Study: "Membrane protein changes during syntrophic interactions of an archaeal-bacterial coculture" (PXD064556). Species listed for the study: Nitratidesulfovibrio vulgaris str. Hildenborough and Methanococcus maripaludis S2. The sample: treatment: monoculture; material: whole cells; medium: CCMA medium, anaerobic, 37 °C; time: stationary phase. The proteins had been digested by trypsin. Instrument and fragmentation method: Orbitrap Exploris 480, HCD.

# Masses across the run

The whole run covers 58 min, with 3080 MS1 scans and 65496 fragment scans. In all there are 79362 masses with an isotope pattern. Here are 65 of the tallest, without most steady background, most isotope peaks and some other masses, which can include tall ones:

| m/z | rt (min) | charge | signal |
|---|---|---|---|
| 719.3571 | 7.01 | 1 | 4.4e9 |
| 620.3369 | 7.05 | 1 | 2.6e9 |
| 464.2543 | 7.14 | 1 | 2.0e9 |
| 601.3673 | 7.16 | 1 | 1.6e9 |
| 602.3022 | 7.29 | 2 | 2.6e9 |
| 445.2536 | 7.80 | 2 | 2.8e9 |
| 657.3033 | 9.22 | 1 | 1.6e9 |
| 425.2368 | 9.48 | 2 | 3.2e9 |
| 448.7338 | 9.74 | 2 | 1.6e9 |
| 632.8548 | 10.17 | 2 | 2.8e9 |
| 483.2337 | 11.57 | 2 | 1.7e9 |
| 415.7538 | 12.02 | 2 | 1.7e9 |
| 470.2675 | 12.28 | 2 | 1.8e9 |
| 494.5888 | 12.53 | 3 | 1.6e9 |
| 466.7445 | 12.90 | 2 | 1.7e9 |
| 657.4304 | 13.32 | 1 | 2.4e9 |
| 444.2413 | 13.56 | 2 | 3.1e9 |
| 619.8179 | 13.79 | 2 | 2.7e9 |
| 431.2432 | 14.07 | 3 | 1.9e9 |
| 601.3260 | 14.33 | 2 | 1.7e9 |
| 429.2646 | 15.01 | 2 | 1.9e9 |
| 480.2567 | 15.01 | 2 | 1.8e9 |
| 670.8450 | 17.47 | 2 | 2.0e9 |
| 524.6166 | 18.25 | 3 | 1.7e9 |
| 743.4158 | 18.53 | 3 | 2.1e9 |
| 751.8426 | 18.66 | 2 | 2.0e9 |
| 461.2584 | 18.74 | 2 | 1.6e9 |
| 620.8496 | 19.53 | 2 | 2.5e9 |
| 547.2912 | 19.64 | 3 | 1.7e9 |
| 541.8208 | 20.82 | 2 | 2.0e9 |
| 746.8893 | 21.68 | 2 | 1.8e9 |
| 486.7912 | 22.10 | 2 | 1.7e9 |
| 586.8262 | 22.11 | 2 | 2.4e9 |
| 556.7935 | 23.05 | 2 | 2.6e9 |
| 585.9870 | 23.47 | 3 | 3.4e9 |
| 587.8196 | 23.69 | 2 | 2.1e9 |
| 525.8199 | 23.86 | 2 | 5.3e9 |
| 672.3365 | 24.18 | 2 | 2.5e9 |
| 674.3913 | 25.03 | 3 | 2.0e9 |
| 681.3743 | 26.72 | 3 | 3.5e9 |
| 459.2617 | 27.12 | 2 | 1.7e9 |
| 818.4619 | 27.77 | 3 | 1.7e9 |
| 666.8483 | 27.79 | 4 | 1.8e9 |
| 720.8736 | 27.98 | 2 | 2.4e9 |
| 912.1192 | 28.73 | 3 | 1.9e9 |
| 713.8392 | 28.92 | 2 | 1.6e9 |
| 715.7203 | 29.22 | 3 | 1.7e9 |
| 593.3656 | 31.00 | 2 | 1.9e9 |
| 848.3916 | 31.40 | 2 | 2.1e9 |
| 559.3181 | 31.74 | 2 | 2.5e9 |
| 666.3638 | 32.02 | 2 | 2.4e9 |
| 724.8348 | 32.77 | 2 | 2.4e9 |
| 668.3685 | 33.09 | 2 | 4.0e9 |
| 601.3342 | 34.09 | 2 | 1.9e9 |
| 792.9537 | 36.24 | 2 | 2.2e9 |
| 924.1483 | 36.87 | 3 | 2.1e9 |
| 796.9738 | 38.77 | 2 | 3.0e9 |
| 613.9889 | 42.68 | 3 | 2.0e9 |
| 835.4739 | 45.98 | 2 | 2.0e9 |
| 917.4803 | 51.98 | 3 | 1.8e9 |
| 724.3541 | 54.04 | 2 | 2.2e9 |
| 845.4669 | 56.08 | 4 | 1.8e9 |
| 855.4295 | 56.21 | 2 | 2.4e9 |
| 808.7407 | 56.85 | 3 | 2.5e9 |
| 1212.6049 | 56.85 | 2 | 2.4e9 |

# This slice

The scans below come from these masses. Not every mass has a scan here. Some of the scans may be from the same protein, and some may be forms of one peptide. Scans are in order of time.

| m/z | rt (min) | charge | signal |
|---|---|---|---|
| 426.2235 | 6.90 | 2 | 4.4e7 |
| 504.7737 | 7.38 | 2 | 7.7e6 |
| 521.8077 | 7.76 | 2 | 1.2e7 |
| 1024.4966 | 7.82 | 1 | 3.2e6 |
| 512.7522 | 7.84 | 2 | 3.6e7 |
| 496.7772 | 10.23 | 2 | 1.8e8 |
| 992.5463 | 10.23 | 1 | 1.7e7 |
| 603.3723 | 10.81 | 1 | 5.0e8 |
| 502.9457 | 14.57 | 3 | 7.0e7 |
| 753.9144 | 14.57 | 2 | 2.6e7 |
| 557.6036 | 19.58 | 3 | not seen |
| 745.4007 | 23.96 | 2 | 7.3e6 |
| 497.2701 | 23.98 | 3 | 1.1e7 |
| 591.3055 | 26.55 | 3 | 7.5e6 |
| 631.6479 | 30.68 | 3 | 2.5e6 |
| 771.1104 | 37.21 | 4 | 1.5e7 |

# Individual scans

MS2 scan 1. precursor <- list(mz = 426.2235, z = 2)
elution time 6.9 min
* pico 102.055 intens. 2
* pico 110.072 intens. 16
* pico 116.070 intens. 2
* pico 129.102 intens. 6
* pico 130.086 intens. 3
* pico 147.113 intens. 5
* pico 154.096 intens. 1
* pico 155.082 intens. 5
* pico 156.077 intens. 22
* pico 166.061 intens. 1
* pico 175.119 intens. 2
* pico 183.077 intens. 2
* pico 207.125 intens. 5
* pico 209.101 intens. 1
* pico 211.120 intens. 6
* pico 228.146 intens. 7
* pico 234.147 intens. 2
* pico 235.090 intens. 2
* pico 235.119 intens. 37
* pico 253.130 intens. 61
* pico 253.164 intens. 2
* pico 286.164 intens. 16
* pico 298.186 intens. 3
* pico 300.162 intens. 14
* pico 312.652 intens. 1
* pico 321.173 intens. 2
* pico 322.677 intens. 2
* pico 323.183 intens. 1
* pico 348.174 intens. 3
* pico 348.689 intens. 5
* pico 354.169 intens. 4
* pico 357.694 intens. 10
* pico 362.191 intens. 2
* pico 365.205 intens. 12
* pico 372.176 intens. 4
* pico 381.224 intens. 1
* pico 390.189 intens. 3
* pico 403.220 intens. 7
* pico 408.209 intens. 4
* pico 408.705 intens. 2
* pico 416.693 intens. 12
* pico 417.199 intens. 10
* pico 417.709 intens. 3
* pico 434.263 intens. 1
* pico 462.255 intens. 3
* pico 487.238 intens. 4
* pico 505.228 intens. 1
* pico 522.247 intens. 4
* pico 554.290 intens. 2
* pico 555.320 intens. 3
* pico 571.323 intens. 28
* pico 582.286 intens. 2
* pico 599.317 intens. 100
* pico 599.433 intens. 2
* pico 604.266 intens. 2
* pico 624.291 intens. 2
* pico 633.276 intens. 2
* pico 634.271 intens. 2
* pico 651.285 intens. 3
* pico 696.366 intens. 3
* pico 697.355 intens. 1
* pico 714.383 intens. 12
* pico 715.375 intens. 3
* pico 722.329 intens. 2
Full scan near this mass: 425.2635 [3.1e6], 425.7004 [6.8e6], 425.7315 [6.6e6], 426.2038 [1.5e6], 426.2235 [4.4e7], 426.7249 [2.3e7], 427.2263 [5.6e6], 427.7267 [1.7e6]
Shortlist: no peptide assigned

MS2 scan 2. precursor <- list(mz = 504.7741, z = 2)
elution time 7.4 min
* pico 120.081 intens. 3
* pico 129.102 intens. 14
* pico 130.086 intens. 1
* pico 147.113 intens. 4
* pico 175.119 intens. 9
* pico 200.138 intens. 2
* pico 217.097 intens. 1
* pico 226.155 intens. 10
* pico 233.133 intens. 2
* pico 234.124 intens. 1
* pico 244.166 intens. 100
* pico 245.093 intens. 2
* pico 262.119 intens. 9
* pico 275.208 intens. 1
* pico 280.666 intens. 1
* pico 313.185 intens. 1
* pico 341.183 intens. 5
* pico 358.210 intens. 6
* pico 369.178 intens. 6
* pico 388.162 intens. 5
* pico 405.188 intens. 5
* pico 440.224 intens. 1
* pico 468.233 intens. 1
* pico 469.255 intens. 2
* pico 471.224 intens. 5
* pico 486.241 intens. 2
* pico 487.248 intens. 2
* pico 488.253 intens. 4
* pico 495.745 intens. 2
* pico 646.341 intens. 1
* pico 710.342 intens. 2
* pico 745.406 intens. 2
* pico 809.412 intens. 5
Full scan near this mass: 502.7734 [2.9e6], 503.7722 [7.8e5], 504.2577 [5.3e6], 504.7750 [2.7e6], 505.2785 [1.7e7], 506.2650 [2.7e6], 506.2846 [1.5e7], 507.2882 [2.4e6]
Shortlist:
1. AKVESSM(+15.99)LK, 90%
Matched peaks: 129.102 (y1-H2O), 130.086 (y1-NH3), 147.113 (y1), 200.138 (b2), 469.255 (y8 2+), 646.341 (y6-CH4SO), 710.342 (y6), 745.406 (y7-CH4SO), 809.412 (y7)

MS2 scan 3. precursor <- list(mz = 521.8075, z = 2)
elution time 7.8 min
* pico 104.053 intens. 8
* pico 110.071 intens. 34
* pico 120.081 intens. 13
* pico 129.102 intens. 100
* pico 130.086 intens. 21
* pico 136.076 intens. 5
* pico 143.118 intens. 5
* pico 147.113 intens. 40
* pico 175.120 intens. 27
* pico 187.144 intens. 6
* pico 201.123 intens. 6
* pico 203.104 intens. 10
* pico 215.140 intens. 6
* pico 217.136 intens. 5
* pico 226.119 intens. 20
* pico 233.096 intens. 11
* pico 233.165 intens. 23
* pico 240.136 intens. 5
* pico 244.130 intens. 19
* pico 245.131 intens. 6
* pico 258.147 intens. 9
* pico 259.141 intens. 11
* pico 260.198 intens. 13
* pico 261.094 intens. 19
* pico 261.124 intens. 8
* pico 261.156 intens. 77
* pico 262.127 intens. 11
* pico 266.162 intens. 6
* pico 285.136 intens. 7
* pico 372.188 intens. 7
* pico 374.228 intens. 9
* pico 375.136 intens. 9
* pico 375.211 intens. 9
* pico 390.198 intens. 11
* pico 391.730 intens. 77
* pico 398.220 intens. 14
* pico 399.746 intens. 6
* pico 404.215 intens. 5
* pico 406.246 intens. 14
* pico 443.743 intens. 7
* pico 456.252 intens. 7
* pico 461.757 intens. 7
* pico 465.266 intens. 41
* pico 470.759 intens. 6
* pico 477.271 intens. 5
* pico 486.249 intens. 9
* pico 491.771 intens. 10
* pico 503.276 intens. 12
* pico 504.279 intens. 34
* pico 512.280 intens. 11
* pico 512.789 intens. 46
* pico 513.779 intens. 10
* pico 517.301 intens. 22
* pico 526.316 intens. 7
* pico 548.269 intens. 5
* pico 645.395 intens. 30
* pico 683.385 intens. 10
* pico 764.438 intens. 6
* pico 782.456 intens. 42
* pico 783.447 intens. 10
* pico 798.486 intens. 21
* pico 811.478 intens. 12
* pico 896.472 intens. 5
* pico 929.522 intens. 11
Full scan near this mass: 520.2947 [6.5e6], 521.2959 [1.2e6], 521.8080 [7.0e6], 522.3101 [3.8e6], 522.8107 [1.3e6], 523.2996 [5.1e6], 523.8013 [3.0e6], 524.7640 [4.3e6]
Shortlist:
1. IFHKIQEK, 99%
Matched peaks: 110.071 (immonium H), 120.081 (immonium F), 129.102 (y1-H2O), 130.086 (y1-NH3), 147.113 (y1), 233.165 (a2), 258.147 (y2-H2O), 266.162 (int. HK), 285.136 (int. FH), 391.730 (y6 2+), 398.220 (b3), 404.215 (y3), 465.266 (y7 2+), 517.301 (y4), 526.316 (b4), 645.395 (y5), 764.438 (y6-H2O), 782.456 (y6), 929.522 (y7)

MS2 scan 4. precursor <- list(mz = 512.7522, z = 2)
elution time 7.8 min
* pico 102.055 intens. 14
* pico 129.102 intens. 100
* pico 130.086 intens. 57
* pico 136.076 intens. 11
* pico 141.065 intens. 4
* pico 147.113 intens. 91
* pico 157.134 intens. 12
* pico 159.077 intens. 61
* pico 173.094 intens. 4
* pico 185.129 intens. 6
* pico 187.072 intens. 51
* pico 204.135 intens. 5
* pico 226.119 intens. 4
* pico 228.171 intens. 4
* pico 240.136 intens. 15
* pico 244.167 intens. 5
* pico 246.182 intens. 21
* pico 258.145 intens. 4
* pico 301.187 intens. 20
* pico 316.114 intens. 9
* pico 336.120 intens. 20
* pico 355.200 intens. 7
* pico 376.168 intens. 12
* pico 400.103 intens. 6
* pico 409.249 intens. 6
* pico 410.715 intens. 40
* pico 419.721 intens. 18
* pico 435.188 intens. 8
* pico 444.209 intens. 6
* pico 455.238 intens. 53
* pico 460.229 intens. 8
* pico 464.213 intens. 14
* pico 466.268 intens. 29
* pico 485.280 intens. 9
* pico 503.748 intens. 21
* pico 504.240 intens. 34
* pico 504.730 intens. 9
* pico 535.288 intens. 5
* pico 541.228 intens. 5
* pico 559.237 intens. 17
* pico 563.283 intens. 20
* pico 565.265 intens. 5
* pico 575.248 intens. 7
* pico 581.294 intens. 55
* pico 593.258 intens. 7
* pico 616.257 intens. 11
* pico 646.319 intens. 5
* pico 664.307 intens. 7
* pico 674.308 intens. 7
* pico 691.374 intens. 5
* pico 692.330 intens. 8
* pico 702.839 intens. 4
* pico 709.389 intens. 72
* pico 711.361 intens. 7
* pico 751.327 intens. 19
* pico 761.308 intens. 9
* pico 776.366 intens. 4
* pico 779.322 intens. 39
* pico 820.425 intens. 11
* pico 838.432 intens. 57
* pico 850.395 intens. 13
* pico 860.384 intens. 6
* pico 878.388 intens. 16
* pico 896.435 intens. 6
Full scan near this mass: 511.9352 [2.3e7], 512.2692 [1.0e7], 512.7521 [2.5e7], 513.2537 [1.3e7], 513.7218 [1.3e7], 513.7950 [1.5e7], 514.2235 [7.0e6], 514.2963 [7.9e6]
Shortlist:
1. DAEKDGYVK, 99%
Matched peaks: 102.055 (immonium E), 129.102 (y1-H2O), 130.086 (y1-NH3), 136.076 (immonium Y), 147.113 (y1), 159.077 (a2), 187.072 (b2), 228.171 (y2-H2O), 240.136 (int. EK-H2O), 246.182 (y2), 258.145 (int. EK), 316.114 (b3), 336.120 (int. DGY), 355.200 (y6 2+), 409.249 (y3), 410.715 (y7-H2O 2+), 419.721 (y7 2+), 435.188 (int. DGYV), 444.209 (b4), 455.238 (y8 2+), 464.213 (int. KDGY), 466.268 (y4), 503.748 (precursor-H2O 2+), 504.240 (precursor-NH3 2+), 541.228 (b5-H2O), 559.237 (b5), 563.283 (y5-H2O), 581.294 (y5), 616.257 (b6), 691.374 (y6-H2O), 709.389 (y6), 751.327 (a7), 761.308 (b7-H2O), 779.322 (b7), 820.425 (y7-H2O), 838.432 (y7), 850.395 (a8), 860.384 (b8-H2O), 878.388 (b8)

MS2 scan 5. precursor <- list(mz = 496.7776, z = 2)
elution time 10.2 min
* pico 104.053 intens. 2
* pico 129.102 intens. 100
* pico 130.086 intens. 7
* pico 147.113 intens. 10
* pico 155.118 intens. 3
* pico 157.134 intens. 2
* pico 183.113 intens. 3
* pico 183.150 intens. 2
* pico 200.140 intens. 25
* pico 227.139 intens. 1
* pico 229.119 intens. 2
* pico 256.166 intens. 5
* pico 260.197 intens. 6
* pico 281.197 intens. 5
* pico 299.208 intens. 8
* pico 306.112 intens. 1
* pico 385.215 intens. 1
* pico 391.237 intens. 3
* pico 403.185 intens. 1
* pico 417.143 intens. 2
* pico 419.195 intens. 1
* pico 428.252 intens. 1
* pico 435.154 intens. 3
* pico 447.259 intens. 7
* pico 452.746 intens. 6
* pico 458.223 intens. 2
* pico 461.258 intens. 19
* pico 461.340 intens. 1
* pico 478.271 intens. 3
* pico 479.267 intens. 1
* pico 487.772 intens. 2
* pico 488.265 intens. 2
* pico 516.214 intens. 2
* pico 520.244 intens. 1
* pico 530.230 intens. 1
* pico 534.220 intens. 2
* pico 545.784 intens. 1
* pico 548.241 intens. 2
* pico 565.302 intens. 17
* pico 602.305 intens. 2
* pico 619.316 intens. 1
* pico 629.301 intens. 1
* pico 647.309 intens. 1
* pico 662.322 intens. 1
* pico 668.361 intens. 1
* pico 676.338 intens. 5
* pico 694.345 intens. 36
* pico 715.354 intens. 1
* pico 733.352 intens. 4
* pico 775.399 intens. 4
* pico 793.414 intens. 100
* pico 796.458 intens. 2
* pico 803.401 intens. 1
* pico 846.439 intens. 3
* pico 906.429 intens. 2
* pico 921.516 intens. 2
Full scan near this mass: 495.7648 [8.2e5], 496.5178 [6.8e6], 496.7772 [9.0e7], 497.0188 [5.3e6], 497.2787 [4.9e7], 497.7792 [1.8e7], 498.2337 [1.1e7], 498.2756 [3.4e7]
Compared with scan 2, the neutral mass is about 15.99 Da lighter. Recurring here: scan 2's b2 and y1. Shifted by that mass, divided by the ion's charge: that scan's y6 to 694.345, y7 to 793.414, y8 2+ to 461.258.
Shortlist:
1. AKVESSMLK, 99%
Matched peaks: 104.053 (immonium M), 129.102 (y1-H2O), 130.086 (y1-NH3), 147.113 (y1), 183.113 (b2-NH3), 200.140 (b2), 229.119 (int. VE), 260.197 (y2), 281.197 (b3-H2O), 299.208 (b3), 306.112 (int. SSM), 391.237 (y3), 403.185 (int. VESS), 419.195 (int. SSML), 428.252 (b4), 435.154 (int. ESSM), 452.746 (y8-NH3 2+), 461.258 (y8 2+), 478.271 (y4), 487.772 (precursor-H2O 2+), 488.265 (precursor-NH3 2+), 565.302 (y5), 676.338 (y6-H2O), 694.345 (y6), 733.352 (b7), 775.399 (y7-H2O), 793.414 (y7), 846.439 (b8), 921.516 (y8)

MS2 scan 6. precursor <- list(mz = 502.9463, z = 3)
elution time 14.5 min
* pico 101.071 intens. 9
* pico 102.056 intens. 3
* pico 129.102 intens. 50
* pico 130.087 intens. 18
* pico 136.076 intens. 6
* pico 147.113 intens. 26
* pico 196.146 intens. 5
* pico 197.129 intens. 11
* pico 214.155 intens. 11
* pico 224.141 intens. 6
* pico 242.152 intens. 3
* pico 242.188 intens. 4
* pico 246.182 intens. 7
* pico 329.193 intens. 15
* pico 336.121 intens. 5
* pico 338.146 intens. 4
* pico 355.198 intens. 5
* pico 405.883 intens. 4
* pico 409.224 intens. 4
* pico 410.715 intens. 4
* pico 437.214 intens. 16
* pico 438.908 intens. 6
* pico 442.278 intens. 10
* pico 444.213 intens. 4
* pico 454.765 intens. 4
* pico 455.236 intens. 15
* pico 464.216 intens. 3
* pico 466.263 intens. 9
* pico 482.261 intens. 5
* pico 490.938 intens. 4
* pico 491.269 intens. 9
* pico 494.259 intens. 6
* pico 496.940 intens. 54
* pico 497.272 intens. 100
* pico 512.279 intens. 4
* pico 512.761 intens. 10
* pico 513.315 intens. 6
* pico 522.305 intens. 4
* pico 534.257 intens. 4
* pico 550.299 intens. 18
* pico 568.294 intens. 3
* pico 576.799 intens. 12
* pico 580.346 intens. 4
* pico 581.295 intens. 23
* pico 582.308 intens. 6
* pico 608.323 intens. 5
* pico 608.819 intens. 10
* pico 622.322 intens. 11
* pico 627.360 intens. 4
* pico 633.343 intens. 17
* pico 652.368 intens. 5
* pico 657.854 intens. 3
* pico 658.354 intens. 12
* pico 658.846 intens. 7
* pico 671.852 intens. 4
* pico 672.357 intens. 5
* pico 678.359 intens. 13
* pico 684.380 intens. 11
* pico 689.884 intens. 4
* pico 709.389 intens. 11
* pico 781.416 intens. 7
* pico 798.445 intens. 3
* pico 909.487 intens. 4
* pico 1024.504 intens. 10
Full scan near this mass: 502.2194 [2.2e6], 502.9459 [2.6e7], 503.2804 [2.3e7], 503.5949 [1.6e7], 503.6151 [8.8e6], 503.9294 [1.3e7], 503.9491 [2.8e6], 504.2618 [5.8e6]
Relative to scan 4, this peptide measures about 482.33 Da heavier. Recurring here: scan 4's y1, y2, y4, y5, y6, y6 2+ and y8 2+. Moved by the same mass: scan 4's b3 to 798.445 (b7 here).
Shortlist:
1. QLLKDAEKDGYVK, 99%
Matched peaks: 101.071 (a1), 102.056 (immonium E), 129.102 (y1-H2O), 130.087 (y1-NH3), 136.076 (immonium Y), 147.113 (y1), 214.155 (a2), 224.141 (b2-H2O), 242.152 (b2), 242.188 (int. LK), 246.182 (y2), 336.121 (int. DGY), 355.198 (y6 2+), 410.715 (y7-H2O 2+), 444.213 (int. KDAE), 454.765 (b8-H2O 2+), 455.236 (y8 2+), 464.216 (int. KDGY), 466.263 (y4), 496.940 (precursor-H2O 3+), 497.272 (precursor-NH3 3+), 512.279 (b9-H2O 2+), 568.294 (y10-NH3 2+), 576.799 (y10 2+), 580.346 (b5-H2O), 581.295 (y5), 622.322 (b11-H2O 2+), 633.343 (y11 2+), 652.368 (b6-NH3), 671.852 (b12-H2O 2+), 672.357 (b12-NH3 2+), 689.884 (y12 2+), 709.389 (y6), 781.416 (b7-NH3), 798.445 (b7), 1024.504 (y9)

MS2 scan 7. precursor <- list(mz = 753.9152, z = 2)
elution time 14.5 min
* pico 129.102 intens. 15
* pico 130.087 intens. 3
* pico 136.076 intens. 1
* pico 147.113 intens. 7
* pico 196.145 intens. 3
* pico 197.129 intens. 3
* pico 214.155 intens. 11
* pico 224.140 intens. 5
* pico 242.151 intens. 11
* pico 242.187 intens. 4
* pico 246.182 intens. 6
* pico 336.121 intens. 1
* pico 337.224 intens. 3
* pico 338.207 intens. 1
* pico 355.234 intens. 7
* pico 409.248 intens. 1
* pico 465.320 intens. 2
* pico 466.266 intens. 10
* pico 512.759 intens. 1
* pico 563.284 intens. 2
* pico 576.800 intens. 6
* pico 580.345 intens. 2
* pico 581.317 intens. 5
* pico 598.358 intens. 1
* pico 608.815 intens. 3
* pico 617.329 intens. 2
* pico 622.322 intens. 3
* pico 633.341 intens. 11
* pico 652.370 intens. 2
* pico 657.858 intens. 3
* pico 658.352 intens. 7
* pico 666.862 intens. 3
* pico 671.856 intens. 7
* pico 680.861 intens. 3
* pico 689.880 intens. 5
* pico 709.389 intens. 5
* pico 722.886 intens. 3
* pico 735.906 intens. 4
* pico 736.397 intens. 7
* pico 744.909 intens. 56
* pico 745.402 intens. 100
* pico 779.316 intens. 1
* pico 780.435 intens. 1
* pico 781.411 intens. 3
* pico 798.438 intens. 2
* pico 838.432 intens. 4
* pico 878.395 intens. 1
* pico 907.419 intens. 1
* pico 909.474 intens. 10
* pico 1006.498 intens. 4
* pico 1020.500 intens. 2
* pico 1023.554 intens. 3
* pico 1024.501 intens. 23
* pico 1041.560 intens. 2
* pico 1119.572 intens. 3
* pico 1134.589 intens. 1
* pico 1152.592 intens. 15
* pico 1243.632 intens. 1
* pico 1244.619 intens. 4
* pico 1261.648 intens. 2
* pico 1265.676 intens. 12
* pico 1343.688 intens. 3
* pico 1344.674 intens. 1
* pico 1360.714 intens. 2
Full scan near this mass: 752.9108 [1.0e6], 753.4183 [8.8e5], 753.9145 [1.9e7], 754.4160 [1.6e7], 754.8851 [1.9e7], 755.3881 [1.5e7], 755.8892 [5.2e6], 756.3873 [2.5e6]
Same neutral mass as scan 6, in a different charge state and at about the same time. Recurring here: scan 6's y1, y2, y4, y6, y9, y10 2+, y11 2+ and y12 2+.
Shortlist:
1. QLLKDAEKDGYVK, 99%
Matched peaks: 129.102 (y1-H2O), 130.087 (y1-NH3), 136.076 (immonium Y), 147.113 (y1), 214.155 (a2), 224.140 (b2-H2O), 242.151 (b2), 242.187 (int. LK), 246.182 (y2), 336.121 (int. DGY), 337.224 (b3-H2O), 338.207 (b3-NH3), 355.234 (b3), 409.248 (y3), 465.320 (b4-H2O), 466.266 (y4), 563.284 (y5-H2O), 576.800 (y10 2+), 580.345 (b5-H2O), 598.358 (b5), 622.322 (b11-H2O 2+), 633.341 (y11 2+), 652.370 (b6-NH3), 671.856 (b12-H2O 2+), 680.861 (b12 2+), 689.880 (y12 2+), 709.389 (y6), 744.909 (precursor-H2O 2+), 745.402 (precursor-NH3 2+), 781.411 (b7-NH3), 798.438 (b7), 838.432 (y7), 909.474 (y8), 1023.554 (b9-H2O), 1024.501 (y9), 1041.560 (b9), 1134.589 (y10-H2O), 1152.592 (y10), 1243.632 (b11-H2O), 1244.619 (b11-NH3), 1261.648 (b11), 1265.676 (y11), 1343.688 (b12-NH3), 1360.714 (b12)

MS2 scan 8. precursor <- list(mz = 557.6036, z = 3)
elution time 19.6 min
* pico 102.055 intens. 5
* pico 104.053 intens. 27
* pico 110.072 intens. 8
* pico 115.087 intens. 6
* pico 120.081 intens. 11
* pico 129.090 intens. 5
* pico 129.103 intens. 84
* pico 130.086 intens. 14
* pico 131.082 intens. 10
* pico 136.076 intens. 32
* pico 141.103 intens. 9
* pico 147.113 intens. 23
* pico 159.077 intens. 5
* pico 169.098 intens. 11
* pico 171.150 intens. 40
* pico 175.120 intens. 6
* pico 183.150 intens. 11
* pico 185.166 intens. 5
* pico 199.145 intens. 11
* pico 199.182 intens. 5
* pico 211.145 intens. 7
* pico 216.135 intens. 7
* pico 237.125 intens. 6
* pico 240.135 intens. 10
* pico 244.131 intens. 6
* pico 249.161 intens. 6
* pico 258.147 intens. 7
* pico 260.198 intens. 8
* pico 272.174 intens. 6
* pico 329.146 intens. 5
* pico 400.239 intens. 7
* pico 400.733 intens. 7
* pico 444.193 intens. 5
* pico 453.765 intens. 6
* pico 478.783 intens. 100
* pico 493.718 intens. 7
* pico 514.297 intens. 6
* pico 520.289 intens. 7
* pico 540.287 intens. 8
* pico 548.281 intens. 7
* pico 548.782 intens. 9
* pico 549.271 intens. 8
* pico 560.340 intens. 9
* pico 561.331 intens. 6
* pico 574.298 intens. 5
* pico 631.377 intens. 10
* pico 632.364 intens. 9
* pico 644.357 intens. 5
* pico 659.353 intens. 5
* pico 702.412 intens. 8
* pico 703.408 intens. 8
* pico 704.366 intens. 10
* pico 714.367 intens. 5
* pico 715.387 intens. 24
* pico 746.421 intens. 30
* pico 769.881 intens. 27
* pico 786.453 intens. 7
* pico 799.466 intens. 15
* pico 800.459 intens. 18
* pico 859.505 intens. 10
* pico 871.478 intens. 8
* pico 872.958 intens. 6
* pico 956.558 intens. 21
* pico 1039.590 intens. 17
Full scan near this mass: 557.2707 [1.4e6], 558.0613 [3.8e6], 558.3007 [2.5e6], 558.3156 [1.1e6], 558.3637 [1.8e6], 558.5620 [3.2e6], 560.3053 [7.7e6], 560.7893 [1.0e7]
Shortlist:
1. MGEDYKNKWLEEK selected as M+1, 70%
2. none of these, 30%
Matched peaks: 102.055 (immonium E), 104.053 (immonium M), 129.103 (y1-H2O), 130.086 (y1-NH3), 136.076 (immonium Y), 147.113 (y1), 258.147 (y2-H2O), 704.366 (y5), 769.881 (y12 2+)

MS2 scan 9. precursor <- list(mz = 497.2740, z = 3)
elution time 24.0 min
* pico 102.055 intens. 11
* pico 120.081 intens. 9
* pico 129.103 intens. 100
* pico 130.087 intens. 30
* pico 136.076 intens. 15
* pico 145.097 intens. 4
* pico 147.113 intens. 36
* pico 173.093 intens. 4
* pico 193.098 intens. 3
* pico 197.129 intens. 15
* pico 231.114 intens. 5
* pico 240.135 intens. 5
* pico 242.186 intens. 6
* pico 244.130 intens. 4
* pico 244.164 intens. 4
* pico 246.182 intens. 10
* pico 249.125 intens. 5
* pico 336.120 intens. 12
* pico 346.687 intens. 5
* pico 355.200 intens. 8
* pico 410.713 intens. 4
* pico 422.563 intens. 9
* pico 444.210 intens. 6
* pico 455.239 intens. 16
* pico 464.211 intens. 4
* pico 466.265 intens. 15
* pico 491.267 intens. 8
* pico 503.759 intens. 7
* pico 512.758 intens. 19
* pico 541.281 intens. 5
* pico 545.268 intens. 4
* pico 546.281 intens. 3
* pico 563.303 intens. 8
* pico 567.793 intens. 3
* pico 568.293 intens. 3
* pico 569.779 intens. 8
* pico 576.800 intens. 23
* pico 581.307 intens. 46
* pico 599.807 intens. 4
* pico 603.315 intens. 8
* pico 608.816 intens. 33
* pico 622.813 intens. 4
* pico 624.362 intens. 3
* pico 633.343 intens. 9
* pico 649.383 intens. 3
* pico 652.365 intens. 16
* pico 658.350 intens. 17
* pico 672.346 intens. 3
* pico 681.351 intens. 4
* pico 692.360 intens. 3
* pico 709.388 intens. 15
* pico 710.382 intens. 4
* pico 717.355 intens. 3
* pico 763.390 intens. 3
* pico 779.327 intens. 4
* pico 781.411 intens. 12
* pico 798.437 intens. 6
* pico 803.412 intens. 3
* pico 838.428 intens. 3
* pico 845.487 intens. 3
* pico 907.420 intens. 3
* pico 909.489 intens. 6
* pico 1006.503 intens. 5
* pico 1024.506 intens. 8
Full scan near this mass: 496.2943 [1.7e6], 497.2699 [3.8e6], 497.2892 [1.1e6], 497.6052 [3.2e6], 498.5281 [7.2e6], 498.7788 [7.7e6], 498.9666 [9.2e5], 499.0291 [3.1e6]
Against scan 7, this peptide measures about 17.02 Da lighter. Shared peaks include that scan's y1, y2, y4, y6, y7, y9, y10 2+ and y11 2+. Moved by the same mass, divided by the ion's charge: that scan's b7 to 781.411, b12 2+ to 672.346.
Shortlist:
1. (-17.03)-QLLKDAEKDGYVK, 90%
Matched peaks: 102.055 (immonium E), 129.103 (y1-H2O), 130.087 (y1-NH3), 136.076 (immonium Y), 147.113 (y1), 197.129 (a2), 242.186 (int. LK), 244.130 (int. KD), 246.182 (y2), 336.120 (int. DGY), 346.687 (y6-NH3 2+), 355.200 (y6 2+), 410.713 (y7-H2O 2+), 422.563 (y11 3+), 444.210 (int. KDAE), 455.239 (y8 2+), 466.265 (y4), 491.267 (precursor-H2O 3+), 503.759 (b9-H2O 2+), 512.758 (y9 2+), 541.281 (b10 2+), 567.793 (y10-H2O 2+), 568.293 (y10-NH3 2+), 576.800 (y10 2+), 622.813 (b11 2+), 633.343 (y11 2+), 652.365 (b6), 672.346 (b12 2+), 692.360 (y6-NH3), 709.388 (y6), 763.390 (b7-H2O), 781.411 (b7), 838.428 (y7), 1024.506 (y9)

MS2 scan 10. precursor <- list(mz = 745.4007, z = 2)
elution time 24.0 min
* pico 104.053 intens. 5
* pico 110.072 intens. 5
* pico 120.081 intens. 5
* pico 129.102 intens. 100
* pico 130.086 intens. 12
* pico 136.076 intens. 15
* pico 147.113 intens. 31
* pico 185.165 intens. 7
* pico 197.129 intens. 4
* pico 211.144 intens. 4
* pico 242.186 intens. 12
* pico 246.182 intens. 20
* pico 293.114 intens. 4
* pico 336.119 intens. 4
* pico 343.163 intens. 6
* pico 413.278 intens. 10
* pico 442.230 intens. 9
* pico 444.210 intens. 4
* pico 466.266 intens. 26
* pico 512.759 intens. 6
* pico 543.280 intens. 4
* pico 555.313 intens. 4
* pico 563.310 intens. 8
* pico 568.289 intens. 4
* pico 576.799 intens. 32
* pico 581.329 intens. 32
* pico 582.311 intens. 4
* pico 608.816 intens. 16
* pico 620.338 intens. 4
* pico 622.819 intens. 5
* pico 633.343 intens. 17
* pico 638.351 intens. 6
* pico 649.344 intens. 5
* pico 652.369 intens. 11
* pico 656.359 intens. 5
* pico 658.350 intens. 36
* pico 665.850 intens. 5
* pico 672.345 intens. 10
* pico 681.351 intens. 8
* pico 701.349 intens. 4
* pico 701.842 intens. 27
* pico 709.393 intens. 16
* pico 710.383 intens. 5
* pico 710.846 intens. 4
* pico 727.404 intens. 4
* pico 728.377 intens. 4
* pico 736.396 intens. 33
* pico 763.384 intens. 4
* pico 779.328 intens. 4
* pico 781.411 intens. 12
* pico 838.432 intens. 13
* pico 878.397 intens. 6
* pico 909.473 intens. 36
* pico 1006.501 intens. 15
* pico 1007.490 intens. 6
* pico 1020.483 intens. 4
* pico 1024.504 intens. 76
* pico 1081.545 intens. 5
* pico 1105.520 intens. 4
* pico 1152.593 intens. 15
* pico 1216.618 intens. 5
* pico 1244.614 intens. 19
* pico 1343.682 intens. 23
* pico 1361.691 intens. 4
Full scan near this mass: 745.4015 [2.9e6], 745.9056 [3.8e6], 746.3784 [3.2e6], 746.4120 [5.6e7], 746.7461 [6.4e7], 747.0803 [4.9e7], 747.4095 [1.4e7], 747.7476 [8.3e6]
Same neutral mass as scan 9, in a different charge state and at about the same time. Recurring here: scan 9's y1, y2, y4, y6, y7, y9, y10 2+ and y11 2+.
Shortlist:
1. (-17.03)-QLLKDAEKDGYVK, 99%
Matched peaks: 129.102 (y1-H2O), 130.086 (y1-NH3), 136.076 (immonium Y), 147.113 (y1), 197.129 (a2), 242.186 (int. LK), 246.182 (y2), 336.119 (int. DGY), 444.210 (int. KDAE), 466.266 (y4), 563.310 (b5-H2O), 568.289 (y10-NH3 2+), 576.799 (y10 2+), 581.329 (b5), 622.819 (b11 2+), 633.343 (y11 2+), 652.369 (b6), 672.345 (b12 2+), 709.393 (y6), 736.396 (precursor-H2O 2+), 781.411 (b7), 838.432 (y7), 909.473 (y8), 1007.490 (b9-NH3), 1024.504 (y9), 1081.545 (b10), 1152.593 (y10), 1216.618 (a11), 1244.614 (b11), 1343.682 (b12)

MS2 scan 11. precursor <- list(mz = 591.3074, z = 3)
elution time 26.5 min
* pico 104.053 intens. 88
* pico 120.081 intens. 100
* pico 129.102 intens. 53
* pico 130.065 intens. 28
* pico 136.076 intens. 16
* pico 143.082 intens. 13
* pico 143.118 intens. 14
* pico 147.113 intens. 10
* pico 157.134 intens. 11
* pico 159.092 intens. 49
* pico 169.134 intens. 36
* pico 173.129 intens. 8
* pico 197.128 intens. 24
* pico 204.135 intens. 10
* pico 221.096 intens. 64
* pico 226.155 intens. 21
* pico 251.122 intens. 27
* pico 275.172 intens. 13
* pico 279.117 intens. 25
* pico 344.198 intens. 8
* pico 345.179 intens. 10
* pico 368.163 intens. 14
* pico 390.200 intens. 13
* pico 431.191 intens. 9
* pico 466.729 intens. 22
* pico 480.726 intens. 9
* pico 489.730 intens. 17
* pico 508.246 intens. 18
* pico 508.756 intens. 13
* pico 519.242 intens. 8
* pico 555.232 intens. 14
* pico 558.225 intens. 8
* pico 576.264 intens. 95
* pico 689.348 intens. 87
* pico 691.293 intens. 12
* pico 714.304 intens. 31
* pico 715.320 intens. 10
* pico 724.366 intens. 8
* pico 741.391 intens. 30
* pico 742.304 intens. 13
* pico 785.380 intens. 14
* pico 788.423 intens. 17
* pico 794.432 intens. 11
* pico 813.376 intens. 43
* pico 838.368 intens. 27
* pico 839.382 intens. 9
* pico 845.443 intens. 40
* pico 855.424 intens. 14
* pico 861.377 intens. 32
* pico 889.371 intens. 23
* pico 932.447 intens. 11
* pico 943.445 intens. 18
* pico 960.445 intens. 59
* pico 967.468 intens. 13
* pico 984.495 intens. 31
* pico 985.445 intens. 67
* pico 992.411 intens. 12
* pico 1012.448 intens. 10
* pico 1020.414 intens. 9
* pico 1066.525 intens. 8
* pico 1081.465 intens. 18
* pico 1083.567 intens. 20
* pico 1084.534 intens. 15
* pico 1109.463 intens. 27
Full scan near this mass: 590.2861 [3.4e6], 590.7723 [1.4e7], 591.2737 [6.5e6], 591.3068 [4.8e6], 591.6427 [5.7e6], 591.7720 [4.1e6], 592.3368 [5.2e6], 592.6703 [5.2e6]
Shortlist:
1. KADIAAGNWGVIGEDAGK, 99%
Matched peaks: 129.102 (y1-H2O), 147.113 (y1), 159.092 (immonium W), 204.135 (y2), 251.122 (y5-H2O 2+), 275.172 (y3), 345.179 (y7 2+), 390.200 (y4), 519.242 (y5), 576.264 (y6), 689.348 (y7), 724.366 (b8-NH3), 741.391 (b8), 788.423 (y8), 845.443 (y9), 967.468 (b10-NH3), 984.495 (b10), 1066.525 (b11-NH3), 1083.567 (b11)

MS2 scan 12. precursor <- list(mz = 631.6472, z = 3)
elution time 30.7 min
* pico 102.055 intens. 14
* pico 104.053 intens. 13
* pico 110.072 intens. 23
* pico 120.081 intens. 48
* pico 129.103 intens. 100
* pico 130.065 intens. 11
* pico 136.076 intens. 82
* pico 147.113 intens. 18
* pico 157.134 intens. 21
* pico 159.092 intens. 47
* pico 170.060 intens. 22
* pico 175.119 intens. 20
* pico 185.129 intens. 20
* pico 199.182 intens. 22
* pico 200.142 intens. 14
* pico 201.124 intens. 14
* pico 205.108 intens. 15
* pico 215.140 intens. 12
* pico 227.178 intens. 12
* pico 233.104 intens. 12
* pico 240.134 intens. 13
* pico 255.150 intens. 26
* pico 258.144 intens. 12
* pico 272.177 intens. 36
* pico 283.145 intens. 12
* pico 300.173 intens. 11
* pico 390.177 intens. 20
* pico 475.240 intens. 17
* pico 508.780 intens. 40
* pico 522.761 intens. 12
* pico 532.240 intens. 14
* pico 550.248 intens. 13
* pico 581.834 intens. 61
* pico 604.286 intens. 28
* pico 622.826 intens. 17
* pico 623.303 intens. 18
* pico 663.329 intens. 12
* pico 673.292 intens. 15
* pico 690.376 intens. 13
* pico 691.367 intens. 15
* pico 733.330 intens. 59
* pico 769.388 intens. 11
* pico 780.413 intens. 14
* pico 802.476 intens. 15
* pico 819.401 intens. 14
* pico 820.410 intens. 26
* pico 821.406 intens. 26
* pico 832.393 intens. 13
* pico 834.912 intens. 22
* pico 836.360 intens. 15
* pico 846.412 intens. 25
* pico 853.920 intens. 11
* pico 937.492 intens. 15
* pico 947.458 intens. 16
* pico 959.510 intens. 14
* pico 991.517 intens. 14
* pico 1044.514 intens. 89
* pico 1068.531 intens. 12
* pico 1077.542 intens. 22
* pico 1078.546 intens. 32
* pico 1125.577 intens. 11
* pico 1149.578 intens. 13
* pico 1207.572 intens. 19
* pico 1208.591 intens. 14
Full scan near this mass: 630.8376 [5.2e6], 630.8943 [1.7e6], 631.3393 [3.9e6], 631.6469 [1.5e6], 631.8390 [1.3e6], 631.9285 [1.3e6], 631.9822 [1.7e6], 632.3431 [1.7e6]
Shortlist:
1. WLEEKYPTIEEWNR, 99%
Matched peaks: 102.055 (immonium E), 136.076 (immonium Y), 159.092 (immonium W), 175.119 (y1), 272.177 (a2), 300.173 (b2), 475.240 (y3), 522.761 (y8 2+), 604.286 (y4), 733.330 (y5), 832.393 (b6-NH3), 846.412 (y6), 853.920 (y13 2+), 947.458 (y7), 1044.514 (y8), 1207.572 (y9)

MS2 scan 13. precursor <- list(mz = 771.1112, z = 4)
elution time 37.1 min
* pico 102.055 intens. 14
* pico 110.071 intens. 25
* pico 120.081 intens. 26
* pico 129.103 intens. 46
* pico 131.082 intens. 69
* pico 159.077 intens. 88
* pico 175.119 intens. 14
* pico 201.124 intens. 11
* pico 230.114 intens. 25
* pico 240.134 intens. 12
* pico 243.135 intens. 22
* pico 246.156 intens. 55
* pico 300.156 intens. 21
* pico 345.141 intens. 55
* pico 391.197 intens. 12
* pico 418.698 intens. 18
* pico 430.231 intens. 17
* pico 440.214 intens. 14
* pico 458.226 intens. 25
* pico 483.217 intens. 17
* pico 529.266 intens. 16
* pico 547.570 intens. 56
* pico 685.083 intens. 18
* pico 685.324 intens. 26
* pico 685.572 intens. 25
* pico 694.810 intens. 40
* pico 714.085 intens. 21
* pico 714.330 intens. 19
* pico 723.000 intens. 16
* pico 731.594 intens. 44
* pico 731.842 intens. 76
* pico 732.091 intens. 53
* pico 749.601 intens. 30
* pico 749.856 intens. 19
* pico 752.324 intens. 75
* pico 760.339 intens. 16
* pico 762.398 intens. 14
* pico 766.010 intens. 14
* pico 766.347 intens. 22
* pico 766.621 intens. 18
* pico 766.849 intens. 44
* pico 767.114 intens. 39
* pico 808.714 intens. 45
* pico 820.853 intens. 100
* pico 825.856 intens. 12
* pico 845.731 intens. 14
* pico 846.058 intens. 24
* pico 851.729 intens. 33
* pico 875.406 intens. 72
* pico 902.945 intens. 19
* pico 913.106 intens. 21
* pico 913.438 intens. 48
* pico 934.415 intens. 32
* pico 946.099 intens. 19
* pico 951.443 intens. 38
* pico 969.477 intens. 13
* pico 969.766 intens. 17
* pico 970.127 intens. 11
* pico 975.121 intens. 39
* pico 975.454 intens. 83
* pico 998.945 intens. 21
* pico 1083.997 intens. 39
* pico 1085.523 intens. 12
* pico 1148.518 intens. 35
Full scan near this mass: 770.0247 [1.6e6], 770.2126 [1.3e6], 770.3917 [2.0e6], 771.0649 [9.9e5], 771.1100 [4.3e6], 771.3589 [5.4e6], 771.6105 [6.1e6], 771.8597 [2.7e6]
Shortlist: unknown

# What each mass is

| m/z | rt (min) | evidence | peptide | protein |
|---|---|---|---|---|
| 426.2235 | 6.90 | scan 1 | no label | - |
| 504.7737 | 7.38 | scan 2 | AKVESSM(+15.99)LK | fdhB1 |
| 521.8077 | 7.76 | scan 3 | IFHKIQEK | fdhB1 |
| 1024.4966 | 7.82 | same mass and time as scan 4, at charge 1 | DAEKDGYVK | fdhB1 |
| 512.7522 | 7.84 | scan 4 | DAEKDGYVK | fdhB1 |
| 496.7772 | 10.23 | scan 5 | AKVESSMLK | fdhB1 |
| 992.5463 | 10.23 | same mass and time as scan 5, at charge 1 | AKVESSMLK | fdhB1 |
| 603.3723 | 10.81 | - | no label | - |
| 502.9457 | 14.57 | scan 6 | QLLKDAEKDGYVK | fdhB1 |
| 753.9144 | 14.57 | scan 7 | QLLKDAEKDGYVK | fdhB1 |
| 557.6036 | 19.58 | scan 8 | MGEDYKNKWLEEK selected as M+1 (uncertain) | fdhB1, if the peptide is right |
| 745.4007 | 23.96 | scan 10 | (-17.03)-QLLKDAEKDGYVK | fdhB1 |
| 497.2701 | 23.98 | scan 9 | (-17.03)-QLLKDAEKDGYVK | fdhB1 |
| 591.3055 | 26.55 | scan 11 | KADIAAGNWGVIGEDAGK | fdhB1 |
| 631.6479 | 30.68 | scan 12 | WLEEKYPTIEEWNR | fdhB1 |
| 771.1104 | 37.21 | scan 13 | no label | - |

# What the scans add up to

- Scans 2, 3, 4, 5, 6, 7, 9, 10, 11 and 12: 6 peptides of F420-dependent formate dehydrogenase 1 subunit beta (fdhB1, Q6LXQ2). These scans cover residues 196-213, 226-238, 251-259, 268-281 and 354-361 of its 387 residues. Scan 8 may belong here too.